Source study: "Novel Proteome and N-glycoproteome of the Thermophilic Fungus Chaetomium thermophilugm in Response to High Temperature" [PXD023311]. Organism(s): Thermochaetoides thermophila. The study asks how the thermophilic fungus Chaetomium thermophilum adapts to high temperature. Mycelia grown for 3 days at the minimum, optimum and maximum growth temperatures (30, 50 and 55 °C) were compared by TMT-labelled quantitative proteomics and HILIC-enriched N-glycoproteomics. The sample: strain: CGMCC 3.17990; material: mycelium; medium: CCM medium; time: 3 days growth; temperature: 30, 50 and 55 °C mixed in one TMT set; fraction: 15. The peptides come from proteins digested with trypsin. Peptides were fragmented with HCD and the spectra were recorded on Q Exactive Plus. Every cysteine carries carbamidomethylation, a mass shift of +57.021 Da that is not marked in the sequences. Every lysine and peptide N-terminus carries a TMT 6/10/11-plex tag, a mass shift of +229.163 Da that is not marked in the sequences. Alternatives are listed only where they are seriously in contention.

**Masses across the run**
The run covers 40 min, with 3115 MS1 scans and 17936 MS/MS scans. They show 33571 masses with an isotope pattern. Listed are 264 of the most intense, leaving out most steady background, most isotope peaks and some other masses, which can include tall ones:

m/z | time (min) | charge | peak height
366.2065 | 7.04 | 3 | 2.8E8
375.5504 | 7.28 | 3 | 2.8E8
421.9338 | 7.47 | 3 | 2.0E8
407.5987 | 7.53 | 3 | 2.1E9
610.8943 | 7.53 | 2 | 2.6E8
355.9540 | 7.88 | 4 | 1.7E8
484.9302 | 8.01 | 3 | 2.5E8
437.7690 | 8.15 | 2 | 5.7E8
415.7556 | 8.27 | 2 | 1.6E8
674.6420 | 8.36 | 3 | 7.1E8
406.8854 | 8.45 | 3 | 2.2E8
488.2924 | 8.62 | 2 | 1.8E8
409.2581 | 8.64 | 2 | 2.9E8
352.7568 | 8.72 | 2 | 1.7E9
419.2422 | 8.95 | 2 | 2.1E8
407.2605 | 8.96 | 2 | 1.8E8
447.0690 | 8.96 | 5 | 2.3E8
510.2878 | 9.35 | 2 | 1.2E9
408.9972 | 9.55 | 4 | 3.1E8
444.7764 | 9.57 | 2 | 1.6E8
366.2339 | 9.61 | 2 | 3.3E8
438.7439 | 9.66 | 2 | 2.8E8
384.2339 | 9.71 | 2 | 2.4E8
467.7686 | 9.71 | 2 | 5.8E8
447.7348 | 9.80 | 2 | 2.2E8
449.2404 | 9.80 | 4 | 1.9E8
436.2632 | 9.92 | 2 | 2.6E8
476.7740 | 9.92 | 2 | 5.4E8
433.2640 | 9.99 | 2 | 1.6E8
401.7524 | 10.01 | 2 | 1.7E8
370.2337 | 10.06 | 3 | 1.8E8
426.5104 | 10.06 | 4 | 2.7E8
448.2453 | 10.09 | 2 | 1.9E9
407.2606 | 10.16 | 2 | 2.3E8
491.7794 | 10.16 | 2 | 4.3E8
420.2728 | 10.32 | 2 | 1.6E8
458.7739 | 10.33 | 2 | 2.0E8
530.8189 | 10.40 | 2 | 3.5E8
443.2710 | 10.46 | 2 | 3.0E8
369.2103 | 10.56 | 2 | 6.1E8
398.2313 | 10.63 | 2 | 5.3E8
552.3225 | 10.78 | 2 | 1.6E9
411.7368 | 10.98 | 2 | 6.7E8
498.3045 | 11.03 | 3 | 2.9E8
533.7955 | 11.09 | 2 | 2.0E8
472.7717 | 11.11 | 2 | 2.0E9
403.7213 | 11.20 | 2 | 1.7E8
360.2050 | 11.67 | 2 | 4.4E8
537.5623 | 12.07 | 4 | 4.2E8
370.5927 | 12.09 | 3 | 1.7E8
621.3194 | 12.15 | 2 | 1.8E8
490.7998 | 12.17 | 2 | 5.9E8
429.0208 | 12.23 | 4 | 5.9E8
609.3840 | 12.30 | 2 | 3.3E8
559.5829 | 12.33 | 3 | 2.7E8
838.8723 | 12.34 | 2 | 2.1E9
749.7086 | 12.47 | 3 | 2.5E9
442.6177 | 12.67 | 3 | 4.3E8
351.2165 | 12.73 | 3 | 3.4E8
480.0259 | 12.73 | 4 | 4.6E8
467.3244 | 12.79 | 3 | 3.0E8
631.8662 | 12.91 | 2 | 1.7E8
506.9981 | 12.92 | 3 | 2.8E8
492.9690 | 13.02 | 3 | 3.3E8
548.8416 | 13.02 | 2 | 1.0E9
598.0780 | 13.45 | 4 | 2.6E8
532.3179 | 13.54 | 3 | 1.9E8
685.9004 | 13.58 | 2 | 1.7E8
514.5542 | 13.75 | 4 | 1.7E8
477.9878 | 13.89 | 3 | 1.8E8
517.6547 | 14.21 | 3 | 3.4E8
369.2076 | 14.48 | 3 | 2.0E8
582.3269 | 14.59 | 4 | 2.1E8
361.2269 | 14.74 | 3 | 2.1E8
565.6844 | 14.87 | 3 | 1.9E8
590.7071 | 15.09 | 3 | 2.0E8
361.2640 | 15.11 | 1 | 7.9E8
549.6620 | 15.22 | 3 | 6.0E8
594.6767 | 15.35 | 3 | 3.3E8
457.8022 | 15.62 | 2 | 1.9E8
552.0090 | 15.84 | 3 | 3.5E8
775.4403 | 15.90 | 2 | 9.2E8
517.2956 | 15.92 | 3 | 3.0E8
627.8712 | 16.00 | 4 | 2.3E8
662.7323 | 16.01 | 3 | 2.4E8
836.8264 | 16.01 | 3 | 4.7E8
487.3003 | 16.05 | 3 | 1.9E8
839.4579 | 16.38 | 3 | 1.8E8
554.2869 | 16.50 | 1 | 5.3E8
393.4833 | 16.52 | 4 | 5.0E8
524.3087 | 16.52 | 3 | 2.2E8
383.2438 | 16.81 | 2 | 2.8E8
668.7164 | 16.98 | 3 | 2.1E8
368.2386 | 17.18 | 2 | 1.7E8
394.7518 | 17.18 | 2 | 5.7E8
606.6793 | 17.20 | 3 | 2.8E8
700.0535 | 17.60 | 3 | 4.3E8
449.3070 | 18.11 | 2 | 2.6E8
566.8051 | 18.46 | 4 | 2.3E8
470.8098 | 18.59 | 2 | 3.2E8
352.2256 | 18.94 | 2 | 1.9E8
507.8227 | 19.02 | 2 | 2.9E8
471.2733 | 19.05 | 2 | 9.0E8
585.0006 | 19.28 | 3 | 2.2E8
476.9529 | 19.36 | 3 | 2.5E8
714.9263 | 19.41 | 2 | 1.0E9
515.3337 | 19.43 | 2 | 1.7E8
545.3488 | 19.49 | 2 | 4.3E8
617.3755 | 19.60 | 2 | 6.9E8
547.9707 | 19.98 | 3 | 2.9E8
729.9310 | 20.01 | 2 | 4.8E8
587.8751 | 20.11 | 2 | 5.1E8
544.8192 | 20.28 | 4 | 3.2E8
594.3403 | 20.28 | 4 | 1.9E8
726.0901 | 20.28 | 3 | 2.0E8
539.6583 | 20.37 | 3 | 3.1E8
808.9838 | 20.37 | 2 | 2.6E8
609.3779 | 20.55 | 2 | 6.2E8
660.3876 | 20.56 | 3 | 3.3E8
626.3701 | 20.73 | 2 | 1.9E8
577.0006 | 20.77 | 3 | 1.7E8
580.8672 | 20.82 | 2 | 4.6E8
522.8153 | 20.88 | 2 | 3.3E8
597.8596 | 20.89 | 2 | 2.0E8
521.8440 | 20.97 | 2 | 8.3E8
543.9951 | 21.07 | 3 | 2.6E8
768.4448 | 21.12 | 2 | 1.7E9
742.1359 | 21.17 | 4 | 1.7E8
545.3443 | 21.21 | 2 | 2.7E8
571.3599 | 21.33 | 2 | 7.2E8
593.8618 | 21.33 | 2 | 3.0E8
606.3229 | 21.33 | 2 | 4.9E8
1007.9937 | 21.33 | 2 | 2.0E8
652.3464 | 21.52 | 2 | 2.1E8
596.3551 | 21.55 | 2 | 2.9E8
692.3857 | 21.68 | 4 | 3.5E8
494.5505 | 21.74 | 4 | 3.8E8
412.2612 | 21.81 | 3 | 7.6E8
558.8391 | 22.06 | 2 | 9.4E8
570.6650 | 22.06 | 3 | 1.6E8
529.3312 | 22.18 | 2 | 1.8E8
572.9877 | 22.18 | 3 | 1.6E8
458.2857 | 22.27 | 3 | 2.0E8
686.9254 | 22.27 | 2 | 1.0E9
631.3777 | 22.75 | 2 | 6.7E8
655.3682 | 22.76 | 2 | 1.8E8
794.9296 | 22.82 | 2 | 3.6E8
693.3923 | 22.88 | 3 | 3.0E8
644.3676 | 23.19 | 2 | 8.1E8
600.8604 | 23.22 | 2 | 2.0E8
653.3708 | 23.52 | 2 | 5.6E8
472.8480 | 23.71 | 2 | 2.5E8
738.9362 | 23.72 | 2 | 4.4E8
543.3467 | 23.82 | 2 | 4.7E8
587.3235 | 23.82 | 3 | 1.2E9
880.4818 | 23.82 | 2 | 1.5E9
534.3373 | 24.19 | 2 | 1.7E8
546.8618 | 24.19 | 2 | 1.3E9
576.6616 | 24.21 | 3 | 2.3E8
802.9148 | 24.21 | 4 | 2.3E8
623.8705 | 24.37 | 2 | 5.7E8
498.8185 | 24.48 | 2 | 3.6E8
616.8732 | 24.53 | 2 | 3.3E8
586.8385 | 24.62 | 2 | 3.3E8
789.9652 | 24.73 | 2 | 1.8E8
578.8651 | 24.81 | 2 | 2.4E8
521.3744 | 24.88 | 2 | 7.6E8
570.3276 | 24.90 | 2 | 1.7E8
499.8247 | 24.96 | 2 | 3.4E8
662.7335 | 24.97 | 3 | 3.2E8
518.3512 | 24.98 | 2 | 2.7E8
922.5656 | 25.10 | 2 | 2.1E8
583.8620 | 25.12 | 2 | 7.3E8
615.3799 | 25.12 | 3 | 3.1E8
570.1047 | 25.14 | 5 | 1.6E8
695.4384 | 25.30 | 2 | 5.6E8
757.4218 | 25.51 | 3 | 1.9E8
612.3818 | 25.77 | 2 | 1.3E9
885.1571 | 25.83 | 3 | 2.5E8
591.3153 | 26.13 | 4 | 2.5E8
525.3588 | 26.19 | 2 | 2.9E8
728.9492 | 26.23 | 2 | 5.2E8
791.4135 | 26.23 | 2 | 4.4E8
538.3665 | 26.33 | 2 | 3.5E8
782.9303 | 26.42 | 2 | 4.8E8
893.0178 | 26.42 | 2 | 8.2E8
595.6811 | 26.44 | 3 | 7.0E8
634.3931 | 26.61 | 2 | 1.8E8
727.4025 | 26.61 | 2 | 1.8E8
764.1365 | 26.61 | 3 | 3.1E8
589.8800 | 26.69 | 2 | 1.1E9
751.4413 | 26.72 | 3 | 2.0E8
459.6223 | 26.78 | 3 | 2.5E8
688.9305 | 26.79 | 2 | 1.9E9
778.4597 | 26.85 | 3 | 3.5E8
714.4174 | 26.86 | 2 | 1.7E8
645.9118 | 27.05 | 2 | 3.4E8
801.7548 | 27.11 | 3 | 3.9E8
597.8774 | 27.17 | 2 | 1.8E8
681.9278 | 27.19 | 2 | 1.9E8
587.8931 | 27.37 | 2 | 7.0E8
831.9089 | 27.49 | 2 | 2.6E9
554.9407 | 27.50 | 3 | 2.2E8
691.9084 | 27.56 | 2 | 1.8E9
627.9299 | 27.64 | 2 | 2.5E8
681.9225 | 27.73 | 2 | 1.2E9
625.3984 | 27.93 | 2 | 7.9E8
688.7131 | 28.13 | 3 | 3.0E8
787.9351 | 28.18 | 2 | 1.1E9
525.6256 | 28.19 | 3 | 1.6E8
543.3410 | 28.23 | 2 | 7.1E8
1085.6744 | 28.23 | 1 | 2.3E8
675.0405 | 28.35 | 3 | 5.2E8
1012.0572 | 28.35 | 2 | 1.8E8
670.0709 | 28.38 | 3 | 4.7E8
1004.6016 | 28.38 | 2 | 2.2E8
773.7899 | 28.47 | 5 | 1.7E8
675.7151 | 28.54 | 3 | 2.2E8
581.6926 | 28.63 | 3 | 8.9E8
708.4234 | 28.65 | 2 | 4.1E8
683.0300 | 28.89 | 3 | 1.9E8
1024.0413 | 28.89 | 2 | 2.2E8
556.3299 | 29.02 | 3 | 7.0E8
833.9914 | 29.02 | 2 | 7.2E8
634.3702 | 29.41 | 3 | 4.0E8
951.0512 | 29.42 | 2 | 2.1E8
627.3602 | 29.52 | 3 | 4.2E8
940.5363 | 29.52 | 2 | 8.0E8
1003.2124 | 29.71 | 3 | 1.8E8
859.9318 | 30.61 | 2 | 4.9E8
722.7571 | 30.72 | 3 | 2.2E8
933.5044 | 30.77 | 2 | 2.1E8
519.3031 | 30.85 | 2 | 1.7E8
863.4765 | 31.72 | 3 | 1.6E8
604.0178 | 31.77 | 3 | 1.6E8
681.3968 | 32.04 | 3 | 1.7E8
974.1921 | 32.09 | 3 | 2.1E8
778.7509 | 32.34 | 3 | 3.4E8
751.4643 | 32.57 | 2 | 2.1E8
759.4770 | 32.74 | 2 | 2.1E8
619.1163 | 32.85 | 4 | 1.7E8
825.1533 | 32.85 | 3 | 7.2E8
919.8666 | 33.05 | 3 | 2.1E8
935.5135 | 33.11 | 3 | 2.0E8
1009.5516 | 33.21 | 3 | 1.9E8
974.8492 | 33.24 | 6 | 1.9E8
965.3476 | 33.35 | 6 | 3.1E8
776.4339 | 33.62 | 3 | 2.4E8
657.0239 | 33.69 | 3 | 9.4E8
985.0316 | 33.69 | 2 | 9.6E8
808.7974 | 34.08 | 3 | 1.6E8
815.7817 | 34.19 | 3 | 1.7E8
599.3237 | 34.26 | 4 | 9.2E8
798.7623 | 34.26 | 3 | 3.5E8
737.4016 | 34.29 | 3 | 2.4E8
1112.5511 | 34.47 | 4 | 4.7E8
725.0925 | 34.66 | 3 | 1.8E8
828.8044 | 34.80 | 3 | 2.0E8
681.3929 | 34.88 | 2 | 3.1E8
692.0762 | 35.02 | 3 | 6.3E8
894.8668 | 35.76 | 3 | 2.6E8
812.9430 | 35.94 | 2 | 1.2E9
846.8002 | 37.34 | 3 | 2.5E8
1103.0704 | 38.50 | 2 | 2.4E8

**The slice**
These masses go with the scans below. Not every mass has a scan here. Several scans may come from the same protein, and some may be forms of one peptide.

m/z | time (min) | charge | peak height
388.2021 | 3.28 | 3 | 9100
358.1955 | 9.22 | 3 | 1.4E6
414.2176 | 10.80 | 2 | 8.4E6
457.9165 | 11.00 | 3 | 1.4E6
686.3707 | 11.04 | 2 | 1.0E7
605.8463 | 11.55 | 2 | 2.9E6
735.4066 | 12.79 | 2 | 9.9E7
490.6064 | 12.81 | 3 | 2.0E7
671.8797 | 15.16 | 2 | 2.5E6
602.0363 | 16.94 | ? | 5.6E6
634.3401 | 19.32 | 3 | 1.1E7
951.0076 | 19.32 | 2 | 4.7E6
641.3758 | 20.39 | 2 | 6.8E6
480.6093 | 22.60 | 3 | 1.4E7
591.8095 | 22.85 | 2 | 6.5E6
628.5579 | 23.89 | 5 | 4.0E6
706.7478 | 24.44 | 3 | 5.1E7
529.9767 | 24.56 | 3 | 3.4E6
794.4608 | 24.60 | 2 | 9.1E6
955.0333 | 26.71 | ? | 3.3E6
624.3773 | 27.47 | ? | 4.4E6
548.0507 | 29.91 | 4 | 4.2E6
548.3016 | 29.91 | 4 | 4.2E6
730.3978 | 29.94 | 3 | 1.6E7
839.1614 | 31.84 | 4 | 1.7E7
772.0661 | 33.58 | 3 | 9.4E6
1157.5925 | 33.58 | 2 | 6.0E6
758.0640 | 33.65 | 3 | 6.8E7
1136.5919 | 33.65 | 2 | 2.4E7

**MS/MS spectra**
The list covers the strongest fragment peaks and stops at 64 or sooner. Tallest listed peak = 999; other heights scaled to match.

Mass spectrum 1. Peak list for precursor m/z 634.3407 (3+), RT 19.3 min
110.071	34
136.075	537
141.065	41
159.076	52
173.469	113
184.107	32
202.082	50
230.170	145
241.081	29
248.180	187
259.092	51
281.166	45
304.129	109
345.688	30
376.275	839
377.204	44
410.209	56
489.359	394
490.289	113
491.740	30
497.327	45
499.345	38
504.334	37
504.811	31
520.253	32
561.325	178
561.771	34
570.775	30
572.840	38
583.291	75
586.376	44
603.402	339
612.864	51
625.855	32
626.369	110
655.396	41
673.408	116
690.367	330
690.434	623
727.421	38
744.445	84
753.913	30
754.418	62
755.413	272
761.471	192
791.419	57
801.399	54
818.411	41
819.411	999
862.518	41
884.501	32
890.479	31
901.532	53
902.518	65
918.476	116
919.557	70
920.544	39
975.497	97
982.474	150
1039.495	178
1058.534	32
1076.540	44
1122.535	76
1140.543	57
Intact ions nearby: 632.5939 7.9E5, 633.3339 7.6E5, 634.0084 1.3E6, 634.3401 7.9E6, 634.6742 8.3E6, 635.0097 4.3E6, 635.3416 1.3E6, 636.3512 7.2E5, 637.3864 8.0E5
What each peak is:
Y immonium 136.08
internal-GT-18 141.07
internal-GT 159.08
internal-SN 202.08
cleaved tag 230.17
internal-EE-18 241.08
internal-EE 259.09
y1 376.28
b1 377.20
y2 489.36
b2 490.29
b3-64 497.33
b3 561.33
y3-17 586.38
y3 603.40
b4-64 626.37
y4-17 673.41
b4 690.37
y4 690.43
y5-17 744.45
b5-64 755.41
y5 761.47
a5 791.42
b5-18 801.40
b5 819.41
y6 862.52
y7-18 901.53
y7-17 902.52
b6-64 918.48
b7-64 975.50
b6 982.47
b7 1039.50
b8-64 1076.54
b8-18 1122.54
b8 1140.54
Top candidate: M(+15.99)LAEEYGTASNIK, very strong
Source protein: Eukaryotic peptide chain release factor subunit 1-like protein (CTHT_0023060, G0S4P5, Chaetomium thermophilum)

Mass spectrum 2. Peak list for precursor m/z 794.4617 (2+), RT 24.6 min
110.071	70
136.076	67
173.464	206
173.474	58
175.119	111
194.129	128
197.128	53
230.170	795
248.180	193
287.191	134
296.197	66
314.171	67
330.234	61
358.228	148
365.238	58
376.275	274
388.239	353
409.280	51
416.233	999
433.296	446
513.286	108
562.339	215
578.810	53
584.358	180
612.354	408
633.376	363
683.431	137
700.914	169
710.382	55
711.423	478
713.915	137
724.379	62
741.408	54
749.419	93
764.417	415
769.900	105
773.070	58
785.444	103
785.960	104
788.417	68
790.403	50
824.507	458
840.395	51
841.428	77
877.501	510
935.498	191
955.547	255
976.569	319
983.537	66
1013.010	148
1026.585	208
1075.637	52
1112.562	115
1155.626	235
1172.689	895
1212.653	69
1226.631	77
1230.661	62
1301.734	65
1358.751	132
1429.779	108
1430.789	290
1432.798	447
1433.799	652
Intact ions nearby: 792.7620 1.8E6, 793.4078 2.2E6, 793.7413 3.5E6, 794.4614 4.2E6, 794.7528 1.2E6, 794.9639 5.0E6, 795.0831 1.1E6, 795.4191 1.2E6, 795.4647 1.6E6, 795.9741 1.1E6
What each peak is:
internal-PV 197.13
cleaved tag 230.17
b1 287.19
internal-PVV 296.20
y1 376.28
a2 388.24
internal-PVVL 409.28
b2 416.23
y2 433.30
b3 513.29
y3 562.34
a4 584.36
b4 612.35
y4 633.38
a5 683.43
b5 711.42
y5 764.42
b6 824.51
y6 877.50
b7 955.55
y7 976.57
b8 1026.59
y8 1075.64
b9 1155.63
y9 1172.69
b10 1212.65
y10 1301.73
Top candidate: GEPVVLMAEGK, very strong
Source protein: Translation machinery-associated protein 20 (CTHT_0031220, G0S4J5, Chaetomium thermophilum)

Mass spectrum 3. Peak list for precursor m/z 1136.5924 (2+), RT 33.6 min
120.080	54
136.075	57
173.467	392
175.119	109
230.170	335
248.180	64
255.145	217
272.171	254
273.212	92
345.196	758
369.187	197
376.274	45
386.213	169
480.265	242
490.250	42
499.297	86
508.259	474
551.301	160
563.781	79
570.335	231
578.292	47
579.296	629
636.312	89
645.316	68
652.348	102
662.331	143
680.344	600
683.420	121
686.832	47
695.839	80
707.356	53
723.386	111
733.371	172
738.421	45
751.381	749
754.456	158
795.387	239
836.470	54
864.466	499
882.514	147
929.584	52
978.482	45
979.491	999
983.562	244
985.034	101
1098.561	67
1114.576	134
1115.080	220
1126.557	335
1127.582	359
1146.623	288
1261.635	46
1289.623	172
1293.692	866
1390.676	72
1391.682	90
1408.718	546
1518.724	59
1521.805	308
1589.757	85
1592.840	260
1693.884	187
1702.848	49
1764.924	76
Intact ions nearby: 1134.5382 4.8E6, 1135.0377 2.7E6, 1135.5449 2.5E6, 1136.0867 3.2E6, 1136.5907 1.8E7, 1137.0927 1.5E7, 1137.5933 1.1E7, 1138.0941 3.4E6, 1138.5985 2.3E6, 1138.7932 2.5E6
What each peak is:
F immonium 120.08
Y immonium 136.08
y1 175.12
cleaved tag 230.17
y2-17 255.15
y2 272.17
b1 345.20
y3-17 369.19
y3 386.21
a2 480.27
b2-18 490.25
y4 499.30
b2 508.26
a3 551.30
y5 570.34
b3 579.30
a4 652.35
b4-18 662.33
b4 680.34
y6 683.42
a5 723.39
b5-18 733.37
b5 751.38
y7 754.46
a6 836.47
b6 864.47
y8 882.51
b7 979.49
y9 983.56
a8 1098.56
b8 1126.56
parent-18^2 1127.58
y10 1146.62
a9 1261.64
b9 1289.62
y11 1293.69
b10 1390.68
y12-17 1391.68
y12 1408.72
b11 1518.72
y13 1521.81
b12 1589.76
y14 1592.84
y15 1693.88
b13 1702.85
y16 1764.92
Top candidate: DYATAIDFYTQAIAINPR, very strong
Source protein: Small glutamine-rich tetratricopeptide repeat-containing protein 2-like protein (CTHT_0031300, G0S4K2, Chaetomium thermophilum)

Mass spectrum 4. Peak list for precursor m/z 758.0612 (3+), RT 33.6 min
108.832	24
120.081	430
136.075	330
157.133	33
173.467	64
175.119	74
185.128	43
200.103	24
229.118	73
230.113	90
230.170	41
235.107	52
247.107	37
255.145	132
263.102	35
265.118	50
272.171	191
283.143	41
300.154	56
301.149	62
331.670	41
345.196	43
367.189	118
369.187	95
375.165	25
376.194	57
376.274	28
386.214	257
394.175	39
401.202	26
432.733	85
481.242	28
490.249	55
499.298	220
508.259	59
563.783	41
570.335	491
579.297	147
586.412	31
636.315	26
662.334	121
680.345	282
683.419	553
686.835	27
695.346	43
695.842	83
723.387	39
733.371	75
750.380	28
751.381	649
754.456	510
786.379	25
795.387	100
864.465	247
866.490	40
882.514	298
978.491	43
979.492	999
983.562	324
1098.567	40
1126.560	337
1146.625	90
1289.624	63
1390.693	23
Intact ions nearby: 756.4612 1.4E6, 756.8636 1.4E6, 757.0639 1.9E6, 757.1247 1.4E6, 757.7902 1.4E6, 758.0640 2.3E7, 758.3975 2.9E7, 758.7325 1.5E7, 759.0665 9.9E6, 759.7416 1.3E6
Same neutral mass as scan 3, at another charge and at about the same time. Shared peaks include scan 3's y3, y4, y5, y6, y7, y8, y9 and y10.
What each peak is:
F immonium 120.08
Y immonium 136.08
internal-AI-28 157.13
y1 175.12
internal-AI 185.13
internal-QA 200.10
internal-ID 229.12
internal-TQ 230.11
cleaved tag 230.17
internal-YA 235.11
internal-YT-18 247.11
y2-17 255.15
internal-DF 263.10
internal-YT 265.12
y2 272.17
internal-AID 300.15
internal-TQA 301.15
b1 345.20
y3-17 369.19
y3 386.21
internal-TAID 401.20
b2-18 490.25
y4 499.30
b2 508.26
y5 570.34
b3 579.30
b4-18 662.33
b4 680.35
y6 683.42
a5 723.39
b5-18 733.37
b5 751.38
y7 754.46
b6 864.47
y8 882.51
b7 979.49
y9 983.56
a8 1098.57
b8 1126.56
y10 1146.63
b9 1289.62
Top candidate: DYATAIDFYTQAIAINPR, very strong
Source protein: Small glutamine-rich tetratricopeptide repeat-containing protein 2-like protein (CTHT_0031300, G0S4K2, Chaetomium thermophilum)

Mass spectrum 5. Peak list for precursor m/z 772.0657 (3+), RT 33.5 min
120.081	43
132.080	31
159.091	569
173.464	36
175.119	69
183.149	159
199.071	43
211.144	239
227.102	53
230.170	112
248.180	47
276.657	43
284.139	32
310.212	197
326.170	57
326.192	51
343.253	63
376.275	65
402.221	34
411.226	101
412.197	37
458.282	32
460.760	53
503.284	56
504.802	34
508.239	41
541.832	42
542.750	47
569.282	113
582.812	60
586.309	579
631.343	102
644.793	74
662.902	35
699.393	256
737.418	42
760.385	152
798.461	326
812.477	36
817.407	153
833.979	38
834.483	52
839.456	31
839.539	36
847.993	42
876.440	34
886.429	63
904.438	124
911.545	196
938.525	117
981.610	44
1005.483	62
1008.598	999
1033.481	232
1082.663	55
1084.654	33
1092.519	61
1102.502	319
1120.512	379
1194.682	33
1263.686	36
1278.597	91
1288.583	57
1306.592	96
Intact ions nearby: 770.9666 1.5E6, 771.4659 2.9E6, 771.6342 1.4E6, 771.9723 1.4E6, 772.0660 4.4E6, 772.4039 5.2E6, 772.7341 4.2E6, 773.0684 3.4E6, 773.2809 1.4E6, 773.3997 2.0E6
What each peak is:
W immonium 159.09
y1 175.12
internal-PL-28 183.15
internal-PL 211.14
cleaved tag 230.17
internal-WP 284.14
internal-PLV 310.21
b1 343.25
internal-PWQ 412.20
b2 503.28
y8^2 504.80
y4-17 569.28
y4 586.31
b3 631.34
y5 699.39
b4 760.39
y6 798.46
b5 817.41
a6 876.44
b6-18 886.43
b6 904.44
y7 911.55
a7 1005.48
y8 1008.60
b7 1033.48
a8 1092.52
b8-18 1102.50
b8 1120.51
y9 1194.68
a9 1278.60
b9-18 1288.58
b9 1306.59
Top candidate: LCQEGSESWPLVIPWQR, very strong
Source protein: Zn(2)-C6 fungal-type domain-containing protein (CTHT_0031690, G0S4N9, Chaetomium thermophilum)

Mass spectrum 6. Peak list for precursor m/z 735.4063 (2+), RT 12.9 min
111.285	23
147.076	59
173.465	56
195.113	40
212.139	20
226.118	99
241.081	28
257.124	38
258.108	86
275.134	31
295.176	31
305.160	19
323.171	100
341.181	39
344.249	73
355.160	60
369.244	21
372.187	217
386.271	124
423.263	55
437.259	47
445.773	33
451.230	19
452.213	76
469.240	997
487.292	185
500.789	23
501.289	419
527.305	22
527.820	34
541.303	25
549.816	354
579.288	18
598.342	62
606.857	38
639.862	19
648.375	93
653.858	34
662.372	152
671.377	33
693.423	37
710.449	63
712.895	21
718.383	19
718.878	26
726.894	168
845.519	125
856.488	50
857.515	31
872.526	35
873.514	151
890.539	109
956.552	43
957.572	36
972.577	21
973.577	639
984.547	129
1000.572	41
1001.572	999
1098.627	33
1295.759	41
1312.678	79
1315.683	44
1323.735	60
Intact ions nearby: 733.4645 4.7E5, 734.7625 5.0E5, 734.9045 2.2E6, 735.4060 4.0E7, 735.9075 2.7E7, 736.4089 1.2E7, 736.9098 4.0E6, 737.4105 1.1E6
What each peak is:
y1 147.08
internal-PP 195.11
internal-QP 226.12
y2-18 257.12
y2-17 258.11
y2 275.13
internal-QPP 323.17
y3-17 355.16
y3 372.19
b1 386.27
b5^2 437.26
y4-18 451.23
y4-17 452.21
y4 469.24
b6^2 501.29
b7-17^2 541.30
b7^2 549.82
b8^2 598.34
b9-17^2 653.86
b9^2 662.37
b4-17 693.42
b4 710.45
parent-17^2 726.89
a5 845.52
b5-17 856.49
b5 873.51
a6 973.58
b6-17 984.55
b6 1001.57
b7 1098.63
b9 1323.74
Top candidate: RPLNYQPPQQ, very strong
Source protein: Cyclin-dependent kinases regulatory subunit (CTHT_0058520, G0SCV6, Chaetomium thermophilum)

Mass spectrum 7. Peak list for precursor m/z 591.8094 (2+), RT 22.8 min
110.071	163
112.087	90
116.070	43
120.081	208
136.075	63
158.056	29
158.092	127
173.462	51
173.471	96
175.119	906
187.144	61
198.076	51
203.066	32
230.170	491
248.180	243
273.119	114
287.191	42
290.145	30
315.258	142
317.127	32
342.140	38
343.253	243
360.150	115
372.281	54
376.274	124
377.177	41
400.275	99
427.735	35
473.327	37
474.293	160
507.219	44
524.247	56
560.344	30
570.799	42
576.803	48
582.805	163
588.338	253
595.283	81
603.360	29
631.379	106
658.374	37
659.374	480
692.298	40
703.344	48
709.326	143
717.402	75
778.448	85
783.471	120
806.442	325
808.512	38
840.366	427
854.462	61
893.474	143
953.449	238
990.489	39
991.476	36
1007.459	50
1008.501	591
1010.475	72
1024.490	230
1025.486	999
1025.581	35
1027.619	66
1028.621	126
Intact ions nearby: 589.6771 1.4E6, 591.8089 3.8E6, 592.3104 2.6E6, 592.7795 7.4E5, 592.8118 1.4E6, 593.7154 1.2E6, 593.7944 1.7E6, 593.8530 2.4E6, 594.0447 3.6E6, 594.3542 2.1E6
What each peak is:
R-17 immonium 112.09
F immonium 120.08
y1-17 158.09
y1 175.12
internal-SD 203.07
cleaved tag 230.17
y2-17 273.12
y2 290.15
a1 315.26
internal-MNA 317.13
b1 343.25
y3-17 360.15
y3 377.18
b2 474.29
y4-17 507.22
y4 524.25
a3 560.34
parent-18^2 582.81
b3 588.34
y5 595.28
a4 631.38
b4 659.37
y6-17 692.30
y6 709.33
a5 778.45
b5 806.44
y7 840.37
b6 893.47
b7-18 990.49
b7-17 991.48
b7 1008.50
Top candidate: LMNAFSDR, very strong
Source protein: Voltage-gated chloride channel-like protein (CTHT_0070490, G0SHL8, Chaetomium thermophilum)

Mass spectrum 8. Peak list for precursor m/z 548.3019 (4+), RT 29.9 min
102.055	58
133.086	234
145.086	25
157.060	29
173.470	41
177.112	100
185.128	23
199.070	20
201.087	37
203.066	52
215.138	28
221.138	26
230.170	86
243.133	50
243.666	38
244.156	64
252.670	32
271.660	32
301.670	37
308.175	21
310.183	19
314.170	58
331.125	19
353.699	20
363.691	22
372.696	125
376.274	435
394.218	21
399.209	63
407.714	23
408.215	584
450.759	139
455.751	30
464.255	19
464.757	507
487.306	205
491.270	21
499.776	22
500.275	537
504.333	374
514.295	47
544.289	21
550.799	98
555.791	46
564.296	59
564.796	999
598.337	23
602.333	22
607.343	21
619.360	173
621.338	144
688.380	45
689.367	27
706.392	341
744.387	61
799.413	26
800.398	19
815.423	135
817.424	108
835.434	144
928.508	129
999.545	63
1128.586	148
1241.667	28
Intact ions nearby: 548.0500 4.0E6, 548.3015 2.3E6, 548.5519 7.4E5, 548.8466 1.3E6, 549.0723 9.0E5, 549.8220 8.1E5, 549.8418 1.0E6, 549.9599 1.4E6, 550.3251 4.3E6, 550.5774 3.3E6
What each peak is:
E immonium 102.06
internal-AL 185.13
internal-EA 201.09
internal-SD 203.07
internal-EL-28 215.14
cleaved tag 230.17
internal-EL 243.13
y2-17^2 244.16
y2^2 252.67
y3-17^2 301.67
b3^2 308.18
y3^2 310.18
internal-EAL 314.17
internal-SDQ 331.13
y4^2 353.70
b4-18^2 363.69
b4^2 372.70
y1 376.27
b5-18^2 399.21
b5^2 408.22
b6-18^2 455.75
b6^2 464.76
y2-17 487.31
b7-18^2 491.27
b7^2 500.28
y2 504.33
b2 514.30
b8-18^2 555.79
b8^2 564.80
y3-17 602.33
y3 619.36
b9^2 621.34
y4-18 688.38
y4-17 689.37
y4 706.39
b4 744.39
b5 815.42
y5-18 817.42
y5 835.43
b6 928.51
b7 999.55
b8 1128.59
b9 1241.67
Top candidate: FHTEALAELLESDQK at M+1, very strong
Source protein: Eukaryotic peptide chain release factor subunit 1-like protein (CTHT_0023060, G0S4P5, Chaetomium thermophilum)

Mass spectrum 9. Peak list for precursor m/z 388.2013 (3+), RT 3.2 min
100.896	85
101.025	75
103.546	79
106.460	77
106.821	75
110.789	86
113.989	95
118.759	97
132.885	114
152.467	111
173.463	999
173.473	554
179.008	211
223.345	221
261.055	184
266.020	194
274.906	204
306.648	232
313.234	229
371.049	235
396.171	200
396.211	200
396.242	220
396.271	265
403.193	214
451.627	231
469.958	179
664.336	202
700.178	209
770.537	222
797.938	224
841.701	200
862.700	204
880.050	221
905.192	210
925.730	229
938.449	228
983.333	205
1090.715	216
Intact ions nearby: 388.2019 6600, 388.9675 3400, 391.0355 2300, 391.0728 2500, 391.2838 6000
What each peak is: -
Top candidate: no peptide assigned

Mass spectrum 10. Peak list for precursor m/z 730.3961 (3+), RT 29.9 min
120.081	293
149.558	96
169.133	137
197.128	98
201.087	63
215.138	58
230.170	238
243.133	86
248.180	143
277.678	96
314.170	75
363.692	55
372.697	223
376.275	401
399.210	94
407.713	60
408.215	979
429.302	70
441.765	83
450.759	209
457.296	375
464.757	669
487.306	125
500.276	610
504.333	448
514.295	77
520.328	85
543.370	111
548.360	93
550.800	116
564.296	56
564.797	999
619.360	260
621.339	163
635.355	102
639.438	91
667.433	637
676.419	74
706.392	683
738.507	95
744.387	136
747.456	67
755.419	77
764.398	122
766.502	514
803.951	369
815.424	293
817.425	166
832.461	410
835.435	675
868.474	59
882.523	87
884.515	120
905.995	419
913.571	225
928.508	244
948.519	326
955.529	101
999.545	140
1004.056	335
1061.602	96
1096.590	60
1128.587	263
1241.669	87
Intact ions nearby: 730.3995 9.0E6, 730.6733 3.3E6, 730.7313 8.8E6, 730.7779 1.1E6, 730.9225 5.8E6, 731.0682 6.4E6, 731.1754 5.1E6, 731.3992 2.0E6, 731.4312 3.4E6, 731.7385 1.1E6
What each peak is:
F immonium 120.08
internal-EA 201.09
internal-EL-28 215.14
cleaved tag 230.17
internal-EL 243.13
internal-EAL 314.17
b4-18^2 363.69
b4^2 372.70
y1 376.28
b5-18^2 399.21
b5^2 408.22
b6^2 464.76
y2-17 487.31
b7^2 500.28
y2 504.33
b2 514.30
b8^2 564.80
y3 619.36
b9^2 621.34
y4 706.39
b4 744.39
b5 815.42
y5-18 817.43
y5 835.44
b6 928.51
y6 948.52
b7 999.55
y7 1061.60
b8 1128.59
b9 1241.67
Top candidate: FHTEALAELLESDQK, very strong
Source protein: Eukaryotic peptide chain release factor subunit 1-like protein (CTHT_0023060, G0S4P5, Chaetomium thermophilum)

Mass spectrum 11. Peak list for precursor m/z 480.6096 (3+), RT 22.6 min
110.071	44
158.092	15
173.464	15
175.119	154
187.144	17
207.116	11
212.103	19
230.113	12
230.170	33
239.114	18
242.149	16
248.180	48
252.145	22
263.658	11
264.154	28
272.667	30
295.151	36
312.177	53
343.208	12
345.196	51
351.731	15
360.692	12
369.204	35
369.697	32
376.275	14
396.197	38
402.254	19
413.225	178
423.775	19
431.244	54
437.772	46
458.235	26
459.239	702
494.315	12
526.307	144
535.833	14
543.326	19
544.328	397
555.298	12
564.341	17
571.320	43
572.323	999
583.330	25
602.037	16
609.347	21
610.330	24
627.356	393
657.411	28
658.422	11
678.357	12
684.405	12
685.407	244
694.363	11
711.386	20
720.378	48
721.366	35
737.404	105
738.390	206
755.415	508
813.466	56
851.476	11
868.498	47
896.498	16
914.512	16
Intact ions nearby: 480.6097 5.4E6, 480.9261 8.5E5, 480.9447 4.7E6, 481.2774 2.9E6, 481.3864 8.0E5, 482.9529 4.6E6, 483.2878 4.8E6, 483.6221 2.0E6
What each peak is:
H immonium 110.07
y1-17 158.09
y1 175.12
y3^2 207.12
internal-QT-18 212.10
internal-QT 230.11
cleaved tag 230.17
internal-TH 239.11
internal-IQ 242.15
y4^2 263.66
y2-17 295.15
y2 312.18
b1 345.20
y6-18^2 369.20
y6-17^2 369.70
y3-17 396.20
y3 413.23
a2 431.24
b2 459.24
y4 526.31
a3 544.33
b3-17 555.30
b3 572.32
y5-18 609.35
y5-17 610.33
y5 627.36
a4 657.41
b4 685.41
y6-18 737.40
y6-17 738.39
y6 755.42
b5 813.47
y7-17 851.48
y7 868.50
b6-18 896.50
b6 914.51
Top candidate: DNIIQTLTHR, very strong
Source protein: Putative chromatin structure remodeling complex protein (CTHT_0037900, G0S882, Chaetomium thermophilum)

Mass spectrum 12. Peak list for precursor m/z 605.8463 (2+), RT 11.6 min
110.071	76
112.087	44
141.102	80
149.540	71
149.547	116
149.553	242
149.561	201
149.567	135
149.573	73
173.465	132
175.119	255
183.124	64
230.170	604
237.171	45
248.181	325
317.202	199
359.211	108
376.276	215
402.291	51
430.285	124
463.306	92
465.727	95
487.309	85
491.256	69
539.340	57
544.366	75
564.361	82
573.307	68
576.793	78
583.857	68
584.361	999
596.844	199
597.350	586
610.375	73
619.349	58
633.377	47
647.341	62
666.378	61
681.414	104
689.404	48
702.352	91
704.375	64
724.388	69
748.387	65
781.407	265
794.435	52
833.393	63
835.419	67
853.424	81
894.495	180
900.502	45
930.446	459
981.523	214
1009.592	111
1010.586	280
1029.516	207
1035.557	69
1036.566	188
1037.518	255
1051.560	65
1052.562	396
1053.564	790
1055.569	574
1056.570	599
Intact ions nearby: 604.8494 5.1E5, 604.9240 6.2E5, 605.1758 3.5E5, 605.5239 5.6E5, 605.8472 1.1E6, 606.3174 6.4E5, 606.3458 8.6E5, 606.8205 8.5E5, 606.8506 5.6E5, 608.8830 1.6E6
What each peak is:
cleaved tag 230.17
b1 317.20
y1 376.28
a2 402.29
b2 430.29
y2 463.31
b3 487.31
y3 564.36
parent-18^2 596.84
a4 619.35
b4 647.34
y4 724.39
b5 748.39
y5 781.41
b6 835.42
y6 894.50
Top candidate: SIGCTSK, very strong
Source protein: Uncharacterized protein (CTHT_0073170, G0SHS2, Chaetomium thermophilum)

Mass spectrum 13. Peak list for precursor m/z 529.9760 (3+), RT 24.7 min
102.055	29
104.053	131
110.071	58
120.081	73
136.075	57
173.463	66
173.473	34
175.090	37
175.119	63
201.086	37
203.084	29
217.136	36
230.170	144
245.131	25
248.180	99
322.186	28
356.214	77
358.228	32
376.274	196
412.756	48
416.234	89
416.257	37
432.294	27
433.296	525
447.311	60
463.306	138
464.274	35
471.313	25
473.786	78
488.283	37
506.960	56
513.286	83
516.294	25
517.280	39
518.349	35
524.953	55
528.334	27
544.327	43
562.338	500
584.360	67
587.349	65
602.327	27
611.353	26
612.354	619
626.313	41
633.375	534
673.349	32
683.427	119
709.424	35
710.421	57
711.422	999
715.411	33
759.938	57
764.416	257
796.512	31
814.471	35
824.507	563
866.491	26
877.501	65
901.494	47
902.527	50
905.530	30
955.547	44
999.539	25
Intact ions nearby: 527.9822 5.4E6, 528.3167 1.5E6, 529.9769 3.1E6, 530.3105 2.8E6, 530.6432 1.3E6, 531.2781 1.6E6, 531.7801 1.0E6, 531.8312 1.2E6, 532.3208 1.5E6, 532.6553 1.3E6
The same neutral mass as scan 2, at another charge and at about the same time. Shared peaks include scan 2's b6, b7, y1, y2, y3, y4, y5 and y6.
What each peak is:
E immonium 102.06
M immonium 104.05
internal-MA-28 175.09
internal-AE 201.09
internal-MA 203.08
internal-LM-28 217.14
cleaved tag 230.17
internal-LM 245.13
y1 376.27
b2 416.23
y2 433.30
b3 513.29
y3-18 544.33
y3 562.34
a4 584.36
internal-PVVLMA 611.35
b4 612.35
y4 633.38
a5 683.43
b5 711.42
y5 764.42
a6 796.51
b6 824.51
y6 877.50
b7 955.55
Top candidate: GEPVVLMAEGK, very strong
Source protein: Translation machinery-associated protein 20 (CTHT_0031220, G0S4J5, Chaetomium thermophilum)

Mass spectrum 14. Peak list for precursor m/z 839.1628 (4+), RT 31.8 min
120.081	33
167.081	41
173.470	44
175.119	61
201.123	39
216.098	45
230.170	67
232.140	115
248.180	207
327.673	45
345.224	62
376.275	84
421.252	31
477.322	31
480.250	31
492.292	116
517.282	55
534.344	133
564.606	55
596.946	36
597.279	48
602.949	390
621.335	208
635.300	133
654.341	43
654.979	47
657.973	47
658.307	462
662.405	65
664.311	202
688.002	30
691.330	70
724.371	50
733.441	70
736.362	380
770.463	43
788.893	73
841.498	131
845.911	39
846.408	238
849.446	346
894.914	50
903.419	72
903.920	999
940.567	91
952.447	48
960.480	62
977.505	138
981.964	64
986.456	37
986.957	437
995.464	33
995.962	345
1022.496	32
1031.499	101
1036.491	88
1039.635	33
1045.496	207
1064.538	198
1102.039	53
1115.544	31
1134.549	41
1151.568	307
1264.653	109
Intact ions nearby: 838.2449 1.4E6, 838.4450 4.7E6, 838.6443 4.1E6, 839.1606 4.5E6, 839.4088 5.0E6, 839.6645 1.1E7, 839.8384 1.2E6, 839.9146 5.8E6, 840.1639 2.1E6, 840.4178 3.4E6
What each peak is: -
Top candidate: none found

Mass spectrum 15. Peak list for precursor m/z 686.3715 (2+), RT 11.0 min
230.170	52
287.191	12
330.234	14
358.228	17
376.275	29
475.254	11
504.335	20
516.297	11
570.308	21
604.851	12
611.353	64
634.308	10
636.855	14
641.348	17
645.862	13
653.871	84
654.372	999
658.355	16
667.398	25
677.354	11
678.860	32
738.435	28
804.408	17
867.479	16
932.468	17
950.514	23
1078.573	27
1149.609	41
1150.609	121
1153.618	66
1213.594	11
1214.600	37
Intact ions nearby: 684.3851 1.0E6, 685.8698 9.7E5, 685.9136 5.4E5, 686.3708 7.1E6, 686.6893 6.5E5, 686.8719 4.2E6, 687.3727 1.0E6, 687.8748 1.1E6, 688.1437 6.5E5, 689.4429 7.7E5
What each peak is:
cleaved tag 230.17
b1 287.19
a2 330.23
b2 358.23
y1 376.28
y2 504.34
b4-64 570.31
b4 634.31
b5-64 641.35
parent-64^2 654.37
y3 667.40
y4 738.44
b6-64 804.41
y5 867.48
b7-64 932.47
y6-64 950.51
Top candidate: GAM(+15.99)EAYQK, strong
Source protein: Small glutamine-rich tetratricopeptide repeat-containing protein 2-like protein (CTHT_0031300, G0S4K2, Chaetomium thermophilum)

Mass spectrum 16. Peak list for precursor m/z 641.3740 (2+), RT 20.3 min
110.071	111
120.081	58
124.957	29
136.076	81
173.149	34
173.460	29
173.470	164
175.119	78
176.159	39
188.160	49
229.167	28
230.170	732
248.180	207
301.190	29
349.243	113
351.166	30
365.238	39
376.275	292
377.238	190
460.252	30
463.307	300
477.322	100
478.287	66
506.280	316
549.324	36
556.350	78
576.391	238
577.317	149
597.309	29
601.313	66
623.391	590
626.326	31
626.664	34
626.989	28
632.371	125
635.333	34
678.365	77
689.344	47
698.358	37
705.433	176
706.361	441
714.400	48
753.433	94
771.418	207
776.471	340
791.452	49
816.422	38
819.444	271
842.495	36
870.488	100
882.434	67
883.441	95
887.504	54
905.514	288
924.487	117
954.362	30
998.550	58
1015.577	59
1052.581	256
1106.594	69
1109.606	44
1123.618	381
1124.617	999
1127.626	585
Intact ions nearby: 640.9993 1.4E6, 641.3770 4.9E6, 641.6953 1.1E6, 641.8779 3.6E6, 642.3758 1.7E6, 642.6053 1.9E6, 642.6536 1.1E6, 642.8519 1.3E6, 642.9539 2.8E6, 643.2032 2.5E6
What each peak is:
F immonium 120.08
cleaved tag 230.17
a1 349.24
y1 376.28
b1 377.24
y2 463.31
a2 478.29
b2 506.28
a3 549.32
y3 576.39
b3 577.32
parent-18^2 632.37
a4 678.37
y4 705.43
b4 706.36
y5 776.47
a5 791.45
b5 819.44
y6-18 887.50
y6 905.51
Top candidate: FEAEISK, very strong
Source protein: Pumilio domain-containing protein (CTHT_0002090, G0RZ87, Chaetomium thermophilum)

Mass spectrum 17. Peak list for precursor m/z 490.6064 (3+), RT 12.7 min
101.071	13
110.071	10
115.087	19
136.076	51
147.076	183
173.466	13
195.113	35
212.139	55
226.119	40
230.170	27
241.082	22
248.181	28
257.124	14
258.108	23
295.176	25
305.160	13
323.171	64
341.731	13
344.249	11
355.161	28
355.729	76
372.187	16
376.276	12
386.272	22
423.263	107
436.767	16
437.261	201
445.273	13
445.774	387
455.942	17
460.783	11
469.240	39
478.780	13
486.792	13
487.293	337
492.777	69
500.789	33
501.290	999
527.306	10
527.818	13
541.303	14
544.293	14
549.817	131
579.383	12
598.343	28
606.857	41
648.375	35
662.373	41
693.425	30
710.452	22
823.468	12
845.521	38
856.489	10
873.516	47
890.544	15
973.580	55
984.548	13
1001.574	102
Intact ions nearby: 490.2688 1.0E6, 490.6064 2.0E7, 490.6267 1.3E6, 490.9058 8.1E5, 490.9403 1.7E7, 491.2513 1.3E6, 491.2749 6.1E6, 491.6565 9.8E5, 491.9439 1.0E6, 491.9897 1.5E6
Same neutral mass as scan 6, at another charge and at about the same time. The peaks in common include that scan's b6, b6^2, b7^2, b8^2, b9^2, y1, y3 and y4.
What each peak is:
Q immonium 101.07
Y immonium 136.08
y1 147.08
internal-PP 195.11
internal-QP 226.12
cleaved tag 230.17
y2-18 257.12
y2-17 258.11
internal-QPP 323.17
y3-17 355.16
b4^2 355.73
y3 372.19
b1 386.27
b5^2 437.26
y4 469.24
b6-17^2 492.78
b6^2 501.29
b7-17^2 541.30
b7^2 549.82
b3-17 579.38
b8^2 598.34
b9^2 662.37
b4-17 693.43
b4 710.45
a5 845.52
b5-17 856.49
b5 873.52
a6 973.58
b6-17 984.55
b6 1001.57
Top candidate: RPLNYQPPQQ, very strong
Source protein: Cyclin-dependent kinases regulatory subunit (CTHT_0058520, G0SCV6, Chaetomium thermophilum)

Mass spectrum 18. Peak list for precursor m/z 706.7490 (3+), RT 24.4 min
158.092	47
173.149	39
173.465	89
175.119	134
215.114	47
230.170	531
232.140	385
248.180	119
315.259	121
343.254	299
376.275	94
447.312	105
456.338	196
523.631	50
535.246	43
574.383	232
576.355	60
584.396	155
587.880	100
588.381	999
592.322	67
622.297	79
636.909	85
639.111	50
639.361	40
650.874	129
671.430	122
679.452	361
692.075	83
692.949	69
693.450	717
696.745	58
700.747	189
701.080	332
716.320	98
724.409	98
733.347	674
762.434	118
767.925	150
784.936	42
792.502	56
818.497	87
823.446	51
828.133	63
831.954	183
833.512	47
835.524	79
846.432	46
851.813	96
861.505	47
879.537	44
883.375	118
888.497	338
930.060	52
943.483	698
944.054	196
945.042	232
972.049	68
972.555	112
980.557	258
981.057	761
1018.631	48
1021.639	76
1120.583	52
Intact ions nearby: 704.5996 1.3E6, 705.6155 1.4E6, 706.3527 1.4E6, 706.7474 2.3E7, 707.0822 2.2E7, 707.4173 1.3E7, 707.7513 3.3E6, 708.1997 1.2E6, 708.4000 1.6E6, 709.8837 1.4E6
What each peak is:
y1-17 158.09
y1 175.12
y2-17 215.11
cleaved tag 230.17
y2 232.14
a1 315.26
b1 343.25
b2 456.34
y5 535.25
b3 584.40
b6^2 588.38
b7^2 636.91
y10^2 650.87
b4 671.43
b8^2 693.45
parent-18^3 700.75
parent-17^3 701.08
y7-17 716.32
y11^2 724.41
y7 733.35
y12^2 767.93
b10^2 792.50
b5 818.50
y13-17^2 823.45
y13^2 831.95
y8 846.43
b12^2 879.54
y14^2 888.50
y9 943.48
b13^2 944.05
b14^2 972.56
Top candidate: LLQSFKPIPTSSEGR, very strong
Source protein: Uncharacterized protein (CTHT_0073170, G0SHS2, Chaetomium thermophilum)

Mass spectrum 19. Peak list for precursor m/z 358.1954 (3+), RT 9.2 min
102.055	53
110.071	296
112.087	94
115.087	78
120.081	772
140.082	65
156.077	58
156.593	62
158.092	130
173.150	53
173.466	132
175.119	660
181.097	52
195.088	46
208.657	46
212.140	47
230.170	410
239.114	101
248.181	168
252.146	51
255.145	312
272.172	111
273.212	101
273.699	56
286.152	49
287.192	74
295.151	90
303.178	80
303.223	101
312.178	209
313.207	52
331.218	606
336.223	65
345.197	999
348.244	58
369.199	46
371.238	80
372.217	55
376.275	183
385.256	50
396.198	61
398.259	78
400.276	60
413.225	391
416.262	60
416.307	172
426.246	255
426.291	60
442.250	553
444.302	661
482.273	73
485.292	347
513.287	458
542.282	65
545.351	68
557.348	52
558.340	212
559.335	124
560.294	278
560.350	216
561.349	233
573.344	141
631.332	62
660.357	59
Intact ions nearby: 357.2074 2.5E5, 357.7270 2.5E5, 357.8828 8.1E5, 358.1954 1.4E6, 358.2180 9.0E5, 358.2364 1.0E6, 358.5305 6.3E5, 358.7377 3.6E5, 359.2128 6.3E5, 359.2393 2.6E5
What each peak is:
H immonium 110.07
R-17 immonium 112.09
F immonium 120.08
y2^2 156.59
y1-17 158.09
y1 175.12
cleaved tag 230.17
internal-TH 239.11
y2-17 295.15
y2 312.18
b1 345.20
y3-17 396.20
y3 413.23
b2 442.25
a3 485.29
b3 513.29
y4-18 542.28
y4 560.29
y5 631.33
b4 660.36
Top candidate: DPAFTHR, very strong
Source protein: Nucleoporin NUP53 (NUP53, G0S156, Chaetomium thermophilum)

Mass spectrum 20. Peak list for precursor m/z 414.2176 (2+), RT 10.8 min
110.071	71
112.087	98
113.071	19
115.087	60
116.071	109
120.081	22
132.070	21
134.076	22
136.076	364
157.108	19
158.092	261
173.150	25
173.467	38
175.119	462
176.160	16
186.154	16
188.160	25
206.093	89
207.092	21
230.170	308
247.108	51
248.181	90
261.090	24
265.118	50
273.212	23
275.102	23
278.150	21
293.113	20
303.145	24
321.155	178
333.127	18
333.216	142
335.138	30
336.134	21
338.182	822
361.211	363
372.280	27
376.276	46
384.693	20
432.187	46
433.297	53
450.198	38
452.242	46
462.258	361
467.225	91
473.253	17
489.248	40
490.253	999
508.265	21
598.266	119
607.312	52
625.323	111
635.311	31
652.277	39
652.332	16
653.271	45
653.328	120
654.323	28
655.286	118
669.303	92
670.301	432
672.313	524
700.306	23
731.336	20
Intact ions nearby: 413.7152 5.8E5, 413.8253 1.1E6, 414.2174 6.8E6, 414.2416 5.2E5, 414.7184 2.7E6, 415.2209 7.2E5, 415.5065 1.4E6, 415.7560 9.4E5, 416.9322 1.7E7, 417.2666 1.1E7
What each peak is: -
Top candidate: not identified

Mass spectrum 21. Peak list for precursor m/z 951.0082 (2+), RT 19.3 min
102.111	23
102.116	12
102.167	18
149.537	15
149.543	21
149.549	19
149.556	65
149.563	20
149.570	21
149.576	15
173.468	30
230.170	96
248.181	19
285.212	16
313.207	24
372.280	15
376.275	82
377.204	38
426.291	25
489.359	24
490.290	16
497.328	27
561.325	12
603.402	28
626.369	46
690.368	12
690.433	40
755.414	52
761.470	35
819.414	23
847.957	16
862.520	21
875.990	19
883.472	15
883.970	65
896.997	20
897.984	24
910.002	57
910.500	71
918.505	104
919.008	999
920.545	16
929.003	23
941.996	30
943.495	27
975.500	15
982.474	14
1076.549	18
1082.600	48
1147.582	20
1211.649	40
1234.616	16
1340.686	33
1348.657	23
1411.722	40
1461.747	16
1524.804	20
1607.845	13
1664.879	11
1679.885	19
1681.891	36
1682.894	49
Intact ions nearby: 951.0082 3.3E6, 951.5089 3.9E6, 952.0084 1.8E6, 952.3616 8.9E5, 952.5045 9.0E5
The same neutral mass as scan 1, in a different charge state and at about the same time. The peaks in common include that scan's b5, b6, y1, y2, y3, y4, y5 and y6.
What each peak is:
cleaved tag 230.17
y1 376.28
b1 377.20
b2-64 426.29
y2 489.36
b2 490.29
b3-64 497.33
b3 561.33
y3 603.40
b4-64 626.37
b4 690.37
y4 690.43
b5-64 755.41
y5 761.47
b5 819.41
y6 862.52
parent-64^2 919.01
parent-18^2 942.00
b7-64 975.50
b6 982.47
b8-64 1076.55
y8 1082.60
b9-64 1147.58
y9 1211.65
b10-64 1234.62
y10 1340.69
b11-64 1348.66
y11 1411.72
b12-64 1461.75
y12 1524.80
Top candidate: M(+15.99)LAEEYGTASNIK, very strong
Source protein: Eukaryotic peptide chain release factor subunit 1-like protein (CTHT_0023060, G0S4P5, Chaetomium thermophilum)

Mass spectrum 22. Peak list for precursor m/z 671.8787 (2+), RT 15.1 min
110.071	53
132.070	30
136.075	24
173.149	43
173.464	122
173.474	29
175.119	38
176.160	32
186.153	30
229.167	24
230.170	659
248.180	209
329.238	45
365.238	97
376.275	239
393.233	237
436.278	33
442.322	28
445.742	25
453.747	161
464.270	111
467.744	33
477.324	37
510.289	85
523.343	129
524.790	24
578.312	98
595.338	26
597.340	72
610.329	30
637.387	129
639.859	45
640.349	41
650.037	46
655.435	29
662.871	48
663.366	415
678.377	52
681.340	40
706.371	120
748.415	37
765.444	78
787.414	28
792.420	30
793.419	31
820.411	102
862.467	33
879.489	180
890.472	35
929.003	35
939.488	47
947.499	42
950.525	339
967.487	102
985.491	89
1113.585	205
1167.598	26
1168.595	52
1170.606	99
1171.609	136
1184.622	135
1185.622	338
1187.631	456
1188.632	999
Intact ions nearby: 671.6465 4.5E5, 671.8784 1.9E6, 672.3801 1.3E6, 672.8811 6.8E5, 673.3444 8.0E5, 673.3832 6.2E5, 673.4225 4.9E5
What each peak is:
Y immonium 136.08
cleaved tag 230.17
a1 365.24
y1 376.28
b1 393.23
a2 436.28
b2 464.27
y2 523.34
b3 578.31
y3 637.39
parent-18^2 662.87
parent-17^2 663.37
a4 678.38
b4 706.37
y4-17 748.42
y4 765.44
a5 792.42
a5 13C 793.42
b5 820.41
y5-17 862.47
y5 879.49
a6 939.49
y6 950.53
b6 967.49
Top candidate: YANQNFK, very strong
Source protein: CoA-binding domain-containing protein (CTHT_0036710, G0S7L1, Chaetomium thermophilum)

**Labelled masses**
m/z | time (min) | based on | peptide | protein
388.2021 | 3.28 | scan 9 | no label | -
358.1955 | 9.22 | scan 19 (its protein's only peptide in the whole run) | DPAFTHR | NUP53 (rests on one peptide)
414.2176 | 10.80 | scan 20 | no label | -
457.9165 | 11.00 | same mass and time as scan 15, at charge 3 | GAM(+15.99)EAYQK | Small glutamine-rich tetratricopeptide repeat-containing protein 2-like protein (G0S4K2)
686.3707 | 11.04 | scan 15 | GAM(+15.99)EAYQK | Small glutamine-rich tetratricopeptide repeat-containing protein 2-like protein (G0S4K2)
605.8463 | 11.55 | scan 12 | SIGCTSK | Uncharacterized protein (G0SHS2)
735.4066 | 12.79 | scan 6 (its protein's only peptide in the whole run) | RPLNYQPPQQ | Cyclin-dependent kinases regulatory subunit (G0SCV6) (rests on one peptide)
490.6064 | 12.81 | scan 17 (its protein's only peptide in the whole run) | RPLNYQPPQQ | Cyclin-dependent kinases regulatory subunit (G0SCV6) (rests on one peptide)
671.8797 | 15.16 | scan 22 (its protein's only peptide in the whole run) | YANQNFK | CoA-binding domain-containing protein (G0S7L1) (rests on one peptide)
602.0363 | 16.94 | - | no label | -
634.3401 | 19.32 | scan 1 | M(+15.99)LAEEYGTASNIK | Eukaryotic peptide chain release factor subunit 1-like protein (G0S4P5)
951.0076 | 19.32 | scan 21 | M(+15.99)LAEEYGTASNIK | Eukaryotic peptide chain release factor subunit 1-like protein (G0S4P5)
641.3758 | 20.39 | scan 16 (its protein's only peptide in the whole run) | FEAEISK | Pumilio domain-containing protein (G0RZ87) (rests on one peptide)
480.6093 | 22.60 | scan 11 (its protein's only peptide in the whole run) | DNIIQTLTHR | Putative chromatin structure remodeling complex protein (G0S882) (rests on one peptide)
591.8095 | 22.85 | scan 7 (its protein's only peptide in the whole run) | LMNAFSDR | Voltage-gated chloride channel-like protein (G0SHL8) (rests on one peptide)
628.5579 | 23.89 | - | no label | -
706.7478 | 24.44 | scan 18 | LLQSFKPIPTSSEGR | Uncharacterized protein (G0SHS2)
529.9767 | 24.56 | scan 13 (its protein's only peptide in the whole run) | GEPVVLMAEGK | Translation machinery-associated protein 20 (G0S4J5) (rests on one peptide)
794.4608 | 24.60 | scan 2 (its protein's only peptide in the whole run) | GEPVVLMAEGK | Translation machinery-associated protein 20 (G0S4J5) (rests on one peptide)
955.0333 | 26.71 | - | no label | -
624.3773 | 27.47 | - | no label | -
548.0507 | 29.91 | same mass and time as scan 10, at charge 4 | FHTEALAELLESDQK | Eukaryotic peptide chain release factor subunit 1-like protein (G0S4P5)
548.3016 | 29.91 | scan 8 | FHTEALAELLESDQK at M+1 | Eukaryotic peptide chain release factor subunit 1-like protein (G0S4P5)
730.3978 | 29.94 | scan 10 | FHTEALAELLESDQK | Eukaryotic peptide chain release factor subunit 1-like protein (G0S4P5)
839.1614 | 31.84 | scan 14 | no label | -
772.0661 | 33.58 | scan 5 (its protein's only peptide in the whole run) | LCQEGSESWPLVIPWQR | Zn(2)-C6 fungal-type domain-containing protein (G0S4N9) (rests on one peptide)
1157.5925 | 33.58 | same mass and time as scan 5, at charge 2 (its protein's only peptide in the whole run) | LCQEGSESWPLVIPWQR | Zn(2)-C6 fungal-type domain-containing protein (G0S4N9) (rests on one peptide)
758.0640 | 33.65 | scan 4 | DYATAIDFYTQAIAINPR | Small glutamine-rich tetratricopeptide repeat-containing protein 2-like protein (G0S4K2)
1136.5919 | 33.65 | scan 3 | DYATAIDFYTQAIAINPR | Small glutamine-rich tetratricopeptide repeat-containing protein 2-like protein (G0S4K2)

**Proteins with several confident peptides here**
- Scans 1, 8, 10 and 21: 2 peptides of Eukaryotic peptide chain release factor subunit 1-like protein (CTHT_0023060, G0S4P5, Chaetomium thermophilum). These scans cover residues 52-64 and 132-146 of its 434 residues.
- Scans 3, 4 and 15: 2 peptides of Small glutamine-rich tetratricopeptide repeat-containing protein 2-like protein (CTHT_0031300, G0S4K2, Chaetomium thermophilum). These scans cover residues 126-143 and 197-204 of its 356 residues.
- Scans 12 and 18: 2 peptides of Uncharacterized protein (CTHT_0073170, G0SHS2, Chaetomium thermophilum). These scans cover residues 29-35 and 95-109 of its 310 residues.